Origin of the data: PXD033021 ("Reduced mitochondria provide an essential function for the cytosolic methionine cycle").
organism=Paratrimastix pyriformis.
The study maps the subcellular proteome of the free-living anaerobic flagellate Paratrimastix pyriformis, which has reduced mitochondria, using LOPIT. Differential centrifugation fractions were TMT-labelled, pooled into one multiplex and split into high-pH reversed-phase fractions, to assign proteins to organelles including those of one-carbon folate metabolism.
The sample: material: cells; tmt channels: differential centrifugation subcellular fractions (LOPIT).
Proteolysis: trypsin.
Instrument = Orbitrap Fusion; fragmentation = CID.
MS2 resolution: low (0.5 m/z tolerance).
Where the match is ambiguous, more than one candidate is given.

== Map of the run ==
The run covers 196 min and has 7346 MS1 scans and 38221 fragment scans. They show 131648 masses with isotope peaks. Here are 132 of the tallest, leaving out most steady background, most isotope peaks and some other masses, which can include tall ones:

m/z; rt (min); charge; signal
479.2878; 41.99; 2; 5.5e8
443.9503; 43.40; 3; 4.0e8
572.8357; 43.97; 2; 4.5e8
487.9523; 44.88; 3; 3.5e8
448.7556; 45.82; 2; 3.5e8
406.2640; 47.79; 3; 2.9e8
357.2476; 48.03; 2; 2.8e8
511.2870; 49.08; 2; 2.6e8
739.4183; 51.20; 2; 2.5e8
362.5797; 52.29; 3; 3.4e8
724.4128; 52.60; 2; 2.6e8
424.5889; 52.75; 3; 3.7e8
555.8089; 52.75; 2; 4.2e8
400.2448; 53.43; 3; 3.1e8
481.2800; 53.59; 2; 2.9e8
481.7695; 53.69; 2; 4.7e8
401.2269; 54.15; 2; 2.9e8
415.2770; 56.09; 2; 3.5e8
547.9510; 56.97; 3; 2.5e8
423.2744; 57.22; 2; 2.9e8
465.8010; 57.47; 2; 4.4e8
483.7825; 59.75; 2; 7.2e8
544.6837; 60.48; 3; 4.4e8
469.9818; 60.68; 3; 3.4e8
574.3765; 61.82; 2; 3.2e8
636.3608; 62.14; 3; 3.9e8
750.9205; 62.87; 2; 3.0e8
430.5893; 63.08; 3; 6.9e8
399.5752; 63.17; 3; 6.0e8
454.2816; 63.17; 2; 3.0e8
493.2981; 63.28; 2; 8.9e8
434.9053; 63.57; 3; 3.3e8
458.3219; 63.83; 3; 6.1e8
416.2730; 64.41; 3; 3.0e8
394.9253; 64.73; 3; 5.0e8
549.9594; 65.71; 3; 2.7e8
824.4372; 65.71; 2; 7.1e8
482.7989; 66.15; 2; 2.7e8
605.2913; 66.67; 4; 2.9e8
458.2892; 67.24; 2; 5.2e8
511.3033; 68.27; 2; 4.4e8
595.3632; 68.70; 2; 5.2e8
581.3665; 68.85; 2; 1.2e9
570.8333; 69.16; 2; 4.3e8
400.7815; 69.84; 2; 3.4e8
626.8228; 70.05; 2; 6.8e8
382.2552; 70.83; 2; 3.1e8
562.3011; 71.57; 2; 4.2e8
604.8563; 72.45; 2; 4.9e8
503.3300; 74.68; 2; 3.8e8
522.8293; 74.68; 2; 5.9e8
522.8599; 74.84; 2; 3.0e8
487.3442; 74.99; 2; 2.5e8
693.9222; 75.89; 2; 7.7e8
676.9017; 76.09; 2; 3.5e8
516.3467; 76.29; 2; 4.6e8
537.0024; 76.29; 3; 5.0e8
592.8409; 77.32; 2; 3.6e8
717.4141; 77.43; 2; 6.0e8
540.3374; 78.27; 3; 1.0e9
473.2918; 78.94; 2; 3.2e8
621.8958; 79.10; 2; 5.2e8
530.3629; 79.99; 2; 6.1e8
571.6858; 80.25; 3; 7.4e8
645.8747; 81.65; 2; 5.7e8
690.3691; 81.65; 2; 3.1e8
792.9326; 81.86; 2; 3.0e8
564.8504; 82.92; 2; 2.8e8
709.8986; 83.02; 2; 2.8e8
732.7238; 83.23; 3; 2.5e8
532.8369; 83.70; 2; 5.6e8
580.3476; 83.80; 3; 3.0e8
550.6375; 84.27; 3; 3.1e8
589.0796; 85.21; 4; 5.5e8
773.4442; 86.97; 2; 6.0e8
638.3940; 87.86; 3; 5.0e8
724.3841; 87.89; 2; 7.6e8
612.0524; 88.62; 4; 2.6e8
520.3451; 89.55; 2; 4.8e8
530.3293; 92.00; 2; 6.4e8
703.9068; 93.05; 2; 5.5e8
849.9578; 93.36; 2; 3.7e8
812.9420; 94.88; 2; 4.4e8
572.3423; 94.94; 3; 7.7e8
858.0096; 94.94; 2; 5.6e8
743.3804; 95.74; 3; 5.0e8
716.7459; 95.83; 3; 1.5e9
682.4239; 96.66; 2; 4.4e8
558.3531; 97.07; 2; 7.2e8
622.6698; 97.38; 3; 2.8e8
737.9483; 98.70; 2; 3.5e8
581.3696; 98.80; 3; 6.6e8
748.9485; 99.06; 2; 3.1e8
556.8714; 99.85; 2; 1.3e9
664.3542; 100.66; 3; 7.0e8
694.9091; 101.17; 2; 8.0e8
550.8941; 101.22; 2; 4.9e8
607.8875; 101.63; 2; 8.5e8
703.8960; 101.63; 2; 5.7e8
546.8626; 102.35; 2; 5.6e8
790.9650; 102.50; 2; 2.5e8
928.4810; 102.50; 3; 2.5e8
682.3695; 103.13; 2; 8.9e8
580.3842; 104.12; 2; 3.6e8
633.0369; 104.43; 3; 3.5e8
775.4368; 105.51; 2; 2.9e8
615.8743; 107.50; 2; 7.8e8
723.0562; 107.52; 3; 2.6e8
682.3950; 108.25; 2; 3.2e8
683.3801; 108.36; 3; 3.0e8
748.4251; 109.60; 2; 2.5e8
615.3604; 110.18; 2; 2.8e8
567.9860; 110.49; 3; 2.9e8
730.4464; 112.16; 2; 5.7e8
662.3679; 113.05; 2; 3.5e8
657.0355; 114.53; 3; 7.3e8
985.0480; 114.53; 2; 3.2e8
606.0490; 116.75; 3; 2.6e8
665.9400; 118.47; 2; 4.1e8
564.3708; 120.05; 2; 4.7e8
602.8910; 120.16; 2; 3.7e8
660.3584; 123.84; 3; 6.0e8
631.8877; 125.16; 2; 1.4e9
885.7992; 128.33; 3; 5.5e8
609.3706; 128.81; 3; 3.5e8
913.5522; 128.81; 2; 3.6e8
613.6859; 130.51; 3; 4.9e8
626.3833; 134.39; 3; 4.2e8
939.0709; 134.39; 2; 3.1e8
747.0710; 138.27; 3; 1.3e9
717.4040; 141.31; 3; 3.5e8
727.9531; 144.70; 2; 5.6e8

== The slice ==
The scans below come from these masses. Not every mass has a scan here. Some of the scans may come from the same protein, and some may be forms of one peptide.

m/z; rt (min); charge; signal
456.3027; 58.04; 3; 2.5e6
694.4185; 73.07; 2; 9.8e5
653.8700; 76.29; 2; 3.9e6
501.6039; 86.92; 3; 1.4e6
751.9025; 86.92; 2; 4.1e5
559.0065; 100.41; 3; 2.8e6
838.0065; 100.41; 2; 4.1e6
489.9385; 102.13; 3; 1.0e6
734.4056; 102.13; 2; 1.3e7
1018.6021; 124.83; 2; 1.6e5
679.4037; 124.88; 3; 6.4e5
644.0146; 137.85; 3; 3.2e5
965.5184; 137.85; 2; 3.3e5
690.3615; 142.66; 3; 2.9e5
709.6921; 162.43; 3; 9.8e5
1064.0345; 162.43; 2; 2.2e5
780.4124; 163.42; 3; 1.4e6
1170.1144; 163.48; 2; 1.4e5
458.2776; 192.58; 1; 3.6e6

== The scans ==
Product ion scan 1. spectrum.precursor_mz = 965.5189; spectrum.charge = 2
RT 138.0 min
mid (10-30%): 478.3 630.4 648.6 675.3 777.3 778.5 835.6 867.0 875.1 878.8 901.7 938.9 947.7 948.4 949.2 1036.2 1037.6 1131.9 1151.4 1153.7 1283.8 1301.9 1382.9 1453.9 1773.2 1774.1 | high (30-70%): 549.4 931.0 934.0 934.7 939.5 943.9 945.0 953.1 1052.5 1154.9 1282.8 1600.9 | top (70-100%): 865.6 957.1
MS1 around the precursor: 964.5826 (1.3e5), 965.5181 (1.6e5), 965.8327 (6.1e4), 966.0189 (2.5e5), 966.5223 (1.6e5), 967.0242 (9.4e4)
Identified fragments:
y10: 1052.5
y11 +T: 1153.7
y12 +E: 1282.8
b2 +[TMT6plex]-TF: 478.3
b3 +A: 549.4
b4 +V: 648.6
b5 +E: 777.3
b4-18: 630.4
y12+i: 1283.8
Candidate sequences:
  [TMT6plex]-TFAVETFFGTPTGGLR [90%]

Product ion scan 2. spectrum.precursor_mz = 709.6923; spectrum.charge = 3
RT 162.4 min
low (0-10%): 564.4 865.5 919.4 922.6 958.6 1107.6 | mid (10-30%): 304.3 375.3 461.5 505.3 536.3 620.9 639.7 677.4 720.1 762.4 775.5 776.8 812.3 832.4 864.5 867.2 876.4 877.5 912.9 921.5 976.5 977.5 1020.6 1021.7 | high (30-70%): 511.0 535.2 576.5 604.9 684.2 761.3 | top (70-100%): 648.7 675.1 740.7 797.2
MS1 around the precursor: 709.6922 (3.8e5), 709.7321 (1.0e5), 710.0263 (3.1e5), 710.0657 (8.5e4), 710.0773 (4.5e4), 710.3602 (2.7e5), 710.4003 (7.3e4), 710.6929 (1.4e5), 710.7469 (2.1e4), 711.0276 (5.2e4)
Identified fragments:
y2 +ER: 304.3
y3 +A: 375.3
y4 +C[Carbamidomethyl]: 535.2
y6 +IL: 761.3
y7 +A: 832.4
y8 +S: 919.4
y9 +G: 976.5
y10 +M: 1107.6
y16(2+): 876.4
b5: 864.5
b6 +G: 921.5
b6(2+): 461.5
b7 +V: 1020.6
b7(2+): 511.0
b8(2+) +M: 576.5
b9(2+) +G: 604.9
b10(2+) +S: 648.7
b11(2+) +A: 684.2
b12(2+) +I: 740.7
b13(2+) +L: 797.2
b15(2+) +C[Carbamidomethyl]A: 912.9
b16(2+) +E: 977.5
y9-18: 958.6
b11-18(2+): 675.1
y4+i: 536.3
y6+i: 762.4
b5+i: 865.5
b6+i: 922.6
Candidate sequences:
  [TMT6plex]-FC[Carbamidomethyl]DLVGVMGSAILC[Carbamidomethyl]AER [99%]

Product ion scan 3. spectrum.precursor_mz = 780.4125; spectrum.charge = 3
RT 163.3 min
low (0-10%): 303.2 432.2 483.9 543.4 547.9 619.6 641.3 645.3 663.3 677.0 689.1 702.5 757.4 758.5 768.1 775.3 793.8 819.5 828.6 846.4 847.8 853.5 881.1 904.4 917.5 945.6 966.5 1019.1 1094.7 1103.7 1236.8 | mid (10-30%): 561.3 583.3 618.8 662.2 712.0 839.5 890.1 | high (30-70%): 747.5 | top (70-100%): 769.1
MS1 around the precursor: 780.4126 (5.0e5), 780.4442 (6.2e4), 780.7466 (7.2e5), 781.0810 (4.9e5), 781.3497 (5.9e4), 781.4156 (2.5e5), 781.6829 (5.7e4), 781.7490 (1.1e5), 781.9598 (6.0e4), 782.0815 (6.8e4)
Identified fragments:
y2 +QR: 303.2
y3 +E: 432.2
y4 +E: 561.3
y5 +T: 662.2
y6 +L: 775.3
y7 +A: 846.4
y8 +A: 917.5
y9 +W: 1103.7
b6: 853.5
b7 +L: 966.5
b8 +Q: 1094.7
b9(2+) +A: 583.3
b10 +A: 1236.8
b10(2+): 618.8
b11(2+) +W: 712.0
b12(2+) +A: 747.5
b14(2+) +AL: 839.5
b15(2+) +T: 890.1
b17(2+) +EE: 1019.1
y5-17: 645.3
y6-18: 757.4
b15-18(2+): 881.1
b16-18(2+): 945.6
y5+i: 663.3
Candidate sequences:
  [TMT6plex]-NTPPDVLQAAWAALTEEQR [99%]

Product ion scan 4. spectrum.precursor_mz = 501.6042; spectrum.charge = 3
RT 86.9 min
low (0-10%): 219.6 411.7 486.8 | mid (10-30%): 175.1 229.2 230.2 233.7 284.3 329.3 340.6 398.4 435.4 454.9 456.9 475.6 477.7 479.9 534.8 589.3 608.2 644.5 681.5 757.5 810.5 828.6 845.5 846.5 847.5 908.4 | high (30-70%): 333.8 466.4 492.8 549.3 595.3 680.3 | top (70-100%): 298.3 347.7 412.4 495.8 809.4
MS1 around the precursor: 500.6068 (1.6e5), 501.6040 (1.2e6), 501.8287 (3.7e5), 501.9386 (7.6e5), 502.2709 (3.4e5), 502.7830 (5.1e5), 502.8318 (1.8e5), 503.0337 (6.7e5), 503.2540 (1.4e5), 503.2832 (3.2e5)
Identified fragments:
y1 +R: 175.1
y3 +FL: 435.4
y4 +N: 549.3
y5 +M: 680.3
y5(2+): 340.6
y6 +E: 809.4
y7 +V: 908.4
y7(2+): 454.9
b1 +[TMT6plex]-V: 329.3
b2 +H: 466.4
b2(2+): 233.7
b3 +E: 595.3
b3(2+): 298.3
b4(2+) +V: 347.7
b5(2+) +E: 412.4
b6(2+) +M: 477.7
b7(2+) +N: 534.8
b8(2+) +F: 608.2
parent-18(3+): 495.8
y5+i: 681.5
y6+i: 810.5
Candidate sequences:
  [TMT6plex]-VHEVEMNFLR [99%]

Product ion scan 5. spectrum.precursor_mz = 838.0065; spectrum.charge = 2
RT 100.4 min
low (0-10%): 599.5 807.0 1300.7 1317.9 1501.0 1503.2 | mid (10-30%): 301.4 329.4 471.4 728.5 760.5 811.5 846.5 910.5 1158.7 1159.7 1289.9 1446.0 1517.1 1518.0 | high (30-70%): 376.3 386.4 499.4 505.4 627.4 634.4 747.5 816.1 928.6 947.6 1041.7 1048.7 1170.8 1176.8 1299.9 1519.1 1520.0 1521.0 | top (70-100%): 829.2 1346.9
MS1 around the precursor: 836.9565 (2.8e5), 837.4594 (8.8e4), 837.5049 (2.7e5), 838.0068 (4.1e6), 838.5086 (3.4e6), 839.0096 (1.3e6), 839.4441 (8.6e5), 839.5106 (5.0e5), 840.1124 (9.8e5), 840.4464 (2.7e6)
Identified fragments:
y1 +K[TMT6plex]: 376.3
y2 +E: 505.4
y3 +E: 634.4
y4 +L: 747.5
y5 +V: 846.5
y6 +T: 947.6
y7 +T: 1048.7
y8 +Q: 1176.8
y9 +I: 1289.9
y10 +G: 1346.9
b1 +[TMT6plex]-V: 329.4
b2 +G: 386.4
b3 +I: 499.4
b4 +Q: 627.4
b5 +T: 728.5
b7 +TV: 928.6
b8 +L: 1041.7
b9 +E: 1170.8
b10 +E: 1299.9
y8-18: 1158.7
y8-17: 1159.7
b6-18: 811.5
b7-18: 910.5
a1: 301.4
a3: 471.4
a4: 599.5
parent-18(2+): 829.2
Candidate sequences:
  [TMT6plex]-VGIQTTVLEEK[TMT6plex] [99%]

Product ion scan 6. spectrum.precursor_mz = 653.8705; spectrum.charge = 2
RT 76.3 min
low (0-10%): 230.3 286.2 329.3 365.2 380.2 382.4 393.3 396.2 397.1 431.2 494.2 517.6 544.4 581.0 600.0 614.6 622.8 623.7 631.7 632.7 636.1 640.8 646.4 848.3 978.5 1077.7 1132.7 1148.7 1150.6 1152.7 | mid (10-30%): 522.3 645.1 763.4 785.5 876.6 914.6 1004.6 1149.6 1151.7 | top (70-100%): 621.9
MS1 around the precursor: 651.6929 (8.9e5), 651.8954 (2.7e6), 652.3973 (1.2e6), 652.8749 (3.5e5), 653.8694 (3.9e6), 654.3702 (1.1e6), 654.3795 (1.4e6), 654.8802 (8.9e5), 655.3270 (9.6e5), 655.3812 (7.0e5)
Identified fragments:
y3 +QQR: 431.2
y4 +I: 544.4
y6 +QL: 785.5
y7 +E: 914.6
b1 +[TMT6plex]-Y: 393.3
b2 +E: 522.3
b4 +QL: 763.4
b5 +I: 876.6
b6 +Q: 1004.6
b7 +Q: 1132.7
y2-17: 286.2
a1: 365.2
a2: 494.2
parent-18(2+): 645.1
Candidate sequences:
  [TMT6plex]-YEQLIQQR [98%]

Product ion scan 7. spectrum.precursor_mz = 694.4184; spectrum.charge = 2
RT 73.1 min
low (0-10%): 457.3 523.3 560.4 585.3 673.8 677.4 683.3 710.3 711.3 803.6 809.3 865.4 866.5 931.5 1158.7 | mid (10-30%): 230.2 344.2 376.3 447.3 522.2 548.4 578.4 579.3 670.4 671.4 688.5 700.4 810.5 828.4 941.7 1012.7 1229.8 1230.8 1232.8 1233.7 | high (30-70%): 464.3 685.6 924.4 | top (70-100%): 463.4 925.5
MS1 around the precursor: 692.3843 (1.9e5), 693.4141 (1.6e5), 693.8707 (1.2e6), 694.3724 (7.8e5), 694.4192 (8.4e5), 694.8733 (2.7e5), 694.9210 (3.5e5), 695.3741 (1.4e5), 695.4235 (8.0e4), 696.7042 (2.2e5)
Identified fragments:
y1 +K[TMT6plex]: 376.3
y2 +A: 447.3
y3 +I: 560.4
y4 +Q: 688.5
y5 +D: 803.6
y6 +Q: 931.5
b1 +[TMT6plex]-N: 344.2
b2 +L: 457.3
b3 +Q: 585.3
b4 +D: 700.4
b5 +Q: 828.4
b7 +IA: 1012.7
y4-18: 670.4
y4-17: 671.4
b4-17: 683.3
b5-18: 810.5
parent-18(2+): 685.6
Candidate sequences:
  [TMT6plex]-NLQDQIAK[TMT6plex] [99%]

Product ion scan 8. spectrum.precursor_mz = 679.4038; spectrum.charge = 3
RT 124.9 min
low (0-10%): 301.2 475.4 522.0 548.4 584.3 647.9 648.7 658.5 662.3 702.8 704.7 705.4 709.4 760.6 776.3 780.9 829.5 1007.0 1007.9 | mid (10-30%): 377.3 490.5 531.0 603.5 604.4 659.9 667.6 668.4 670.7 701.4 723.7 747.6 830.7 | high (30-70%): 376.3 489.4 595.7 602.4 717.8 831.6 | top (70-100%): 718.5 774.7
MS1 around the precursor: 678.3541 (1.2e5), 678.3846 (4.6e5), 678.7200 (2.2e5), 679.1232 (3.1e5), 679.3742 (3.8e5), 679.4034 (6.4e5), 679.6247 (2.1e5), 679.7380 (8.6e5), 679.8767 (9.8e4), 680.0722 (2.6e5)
Identified fragments:
y1 +K[TMT6plex]: 376.3
y2 +I: 489.4
y3 +I: 602.4
y4 +V: 701.4
y5 +Q: 829.5
b1 +[TMT6plex]-A: 301.2
b8(2+): 531.0
b10(2+) +FQ: 668.4
b11(2+) +V: 717.8
b12(2+) +I: 774.7
y3-18: 584.3
b8-18(2+): 522.0
y1+i: 377.3
y2+i: 490.5
Candidate sequences:
  [TMT6plex]-APGYVQNTFQVIIK[TMT6plex] [99%]

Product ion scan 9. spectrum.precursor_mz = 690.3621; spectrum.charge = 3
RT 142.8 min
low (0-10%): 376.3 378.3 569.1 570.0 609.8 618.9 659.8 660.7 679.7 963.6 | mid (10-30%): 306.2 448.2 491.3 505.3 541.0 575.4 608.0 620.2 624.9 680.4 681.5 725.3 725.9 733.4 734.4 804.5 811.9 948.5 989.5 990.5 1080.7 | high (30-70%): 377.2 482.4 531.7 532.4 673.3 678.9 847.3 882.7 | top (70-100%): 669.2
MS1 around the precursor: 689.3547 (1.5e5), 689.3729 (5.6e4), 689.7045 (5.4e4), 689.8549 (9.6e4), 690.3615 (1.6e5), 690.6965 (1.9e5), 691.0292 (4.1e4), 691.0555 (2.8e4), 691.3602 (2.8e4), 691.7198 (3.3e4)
Identified fragments:
y2 +MR: 306.2
y3 +A: 377.2
y4 +A: 448.2
y5 +G: 505.3
y6 +D: 620.2
y7 +L: 733.4
y8 +A: 804.5
y10 +GQ: 989.5
b4: 680.4
b7(2+) +EAT: 491.3
b8 +V: 1080.7
b8(2+): 541.0
b9(2+) +G: 569.1
b11(2+) +QA: 669.2
b14(2+) +LDG: 811.9
b16(2+) +AA: 882.7
b7-18: 963.6
b11-18(2+): 659.8
b15(2+) or y17(2+): 847.3
y3+i: 378.3
y10+i: 990.5
Candidate sequences:
  [TMT6plex]-FVGFEATVGQALDGAAMR [99%]

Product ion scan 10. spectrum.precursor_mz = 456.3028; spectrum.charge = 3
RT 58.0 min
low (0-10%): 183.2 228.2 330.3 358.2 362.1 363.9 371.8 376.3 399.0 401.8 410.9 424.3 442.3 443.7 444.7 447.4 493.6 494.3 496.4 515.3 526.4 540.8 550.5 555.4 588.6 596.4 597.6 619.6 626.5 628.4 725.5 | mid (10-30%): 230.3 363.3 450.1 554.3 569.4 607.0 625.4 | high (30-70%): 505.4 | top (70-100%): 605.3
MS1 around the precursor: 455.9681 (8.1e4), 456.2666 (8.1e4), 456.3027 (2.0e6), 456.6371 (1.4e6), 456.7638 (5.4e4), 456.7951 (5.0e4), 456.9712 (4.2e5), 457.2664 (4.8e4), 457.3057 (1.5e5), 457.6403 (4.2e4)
Identified fragments:
y1 +K[TMT6plex]: 376.3
y4(2+) +PIR: 371.8
y7(2+) +PVA: 505.4
y8(2+) +A: 540.8
b2 +[TMT6plex]-GA: 358.2
b4 +PV: 554.3
b5 +A: 625.4
y2-17: 515.3
y3-17: 628.4
y4-17: 725.5
a2: 330.3
b4+i: 555.4
b5+i: 626.5
Candidate sequences:
  [TMT6plex]-GAPVAPIRK[TMT6plex] [99%]

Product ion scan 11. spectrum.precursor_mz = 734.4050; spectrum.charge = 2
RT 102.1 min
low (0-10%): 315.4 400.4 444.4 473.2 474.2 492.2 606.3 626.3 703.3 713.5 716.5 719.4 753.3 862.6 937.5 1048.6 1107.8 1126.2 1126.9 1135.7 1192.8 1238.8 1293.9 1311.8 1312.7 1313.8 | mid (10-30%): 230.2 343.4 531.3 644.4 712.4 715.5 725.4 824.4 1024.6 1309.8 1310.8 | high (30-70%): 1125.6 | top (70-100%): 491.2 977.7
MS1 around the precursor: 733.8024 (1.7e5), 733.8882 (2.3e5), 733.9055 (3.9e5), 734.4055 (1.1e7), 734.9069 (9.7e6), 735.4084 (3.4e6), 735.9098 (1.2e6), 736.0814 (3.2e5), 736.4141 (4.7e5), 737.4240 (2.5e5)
Identified fragments:
y5: 491.2
y6 +D: 606.3
y7 +F: 753.3
y8 +A: 824.4
y9 +L: 937.5
y10 +S: 1024.6
y11 +T: 1125.6
b1 +[TMT6plex]-I: 343.4
b2 +T: 444.4
b3 +S: 531.3
b4 +L: 644.4
b5 +A: 715.5
b6 +F: 862.6
b7 +D: 977.7
b8 +A: 1048.6
b9 +S: 1135.7
b10 +G: 1192.8
b11 +T: 1293.9
y5-18: 473.2
b4-18: 626.3
a1: 315.4
parent-18(2+): 725.4
y5+i: 492.2
b5+i: 716.5
Candidate sequences:
  [TMT6plex]-ITSLAFDASGTR [99%]

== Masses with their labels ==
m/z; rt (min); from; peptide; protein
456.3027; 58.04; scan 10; [TMT6plex]-GAPVAPIRK[TMT6plex]; WD-40 repeat protein (A0ABQ8UCF2)
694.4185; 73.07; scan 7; [TMT6plex]-NLQDQIAK[TMT6plex]; IQ motif (A0ABQ8UNM7)
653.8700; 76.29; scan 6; [TMT6plex]-YEQLIQQR; IQ motif (A0ABQ8UNM7)
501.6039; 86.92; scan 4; [TMT6plex]-VHEVEMNFLR; IQ motif (A0ABQ8UNM7)
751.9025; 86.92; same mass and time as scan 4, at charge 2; [TMT6plex]-VHEVEMNFLR; IQ motif (A0ABQ8UNM7)
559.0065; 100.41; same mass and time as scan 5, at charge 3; [TMT6plex]-VGIQTTVLEEK[TMT6plex]; Ran-binding protein 6 (A0ABQ8UEQ8)
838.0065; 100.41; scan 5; [TMT6plex]-VGIQTTVLEEK[TMT6plex]; Ran-binding protein 6 (A0ABQ8UEQ8)
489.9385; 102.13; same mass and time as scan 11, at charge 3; [TMT6plex]-ITSLAFDASGTR; WD-40 repeat protein (A0ABQ8UCF2)
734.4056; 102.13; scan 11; [TMT6plex]-ITSLAFDASGTR; WD-40 repeat protein (A0ABQ8UCF2)
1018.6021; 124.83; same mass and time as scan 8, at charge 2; [TMT6plex]-APGYVQNTFQVIIK[TMT6plex]; Ran-binding protein 6 (A0ABQ8UEQ8)
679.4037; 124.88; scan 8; [TMT6plex]-APGYVQNTFQVIIK[TMT6plex]; Ran-binding protein 6 (A0ABQ8UEQ8)
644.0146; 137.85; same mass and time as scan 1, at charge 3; [TMT6plex]-TFAVETFFGTPTGGLR; Uncharacterized protein (A0ABQ8URB5)
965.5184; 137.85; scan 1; [TMT6plex]-TFAVETFFGTPTGGLR; Uncharacterized protein (A0ABQ8URB5)
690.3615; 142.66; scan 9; [TMT6plex]-FVGFEATVGQALDGAAMR; Uncharacterized protein (A0ABQ8URB5)
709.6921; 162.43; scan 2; [TMT6plex]-FC[Carbamidomethyl]DLVGVMGSAILC[Carbamidomethyl]AER; Ran-binding protein 6 (A0ABQ8UEQ8)
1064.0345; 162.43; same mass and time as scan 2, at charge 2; [TMT6plex]-FC[Carbamidomethyl]DLVGVMGSAILC[Carbamidomethyl]AER; Ran-binding protein 6 (A0ABQ8UEQ8)
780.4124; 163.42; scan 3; [TMT6plex]-NTPPDVLQAAWAALTEEQR; Ran-binding protein 6 (A0ABQ8UEQ8)
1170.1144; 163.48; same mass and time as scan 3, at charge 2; [TMT6plex]-NTPPDVLQAAWAALTEEQR; Ran-binding protein 6 (A0ABQ8UEQ8)
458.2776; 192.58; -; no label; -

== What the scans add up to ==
- Scans 1 and 9: 2 peptides of Uncharacterized protein (PAPYR_1803, A0ABQ8URB5). These scans cover residues 599-616 and 1191-1206 of its 1780 residues.
- Scans 2, 3, 5 and 8: 4 peptides of Ran-binding protein 6 (PAPYR_8082, A0ABQ8UEQ8). These scans cover residues 174-190, 381-394, 772-782 and 1176-1194 of its 1201 residues.
- Scans 4, 6 and 7: 3 peptides of IQ motif (PAPYR_3025, A0ABQ8UNM7). These scans cover residues 67-74, 88-95 and 235-244 of its 401 residues.
- Scans 10 and 11: 2 peptides of WD-40 repeat protein (PAPYR_7682, A0ABQ8UCF2). These scans cover residues 613-624 and 740-748 of its 973 residues.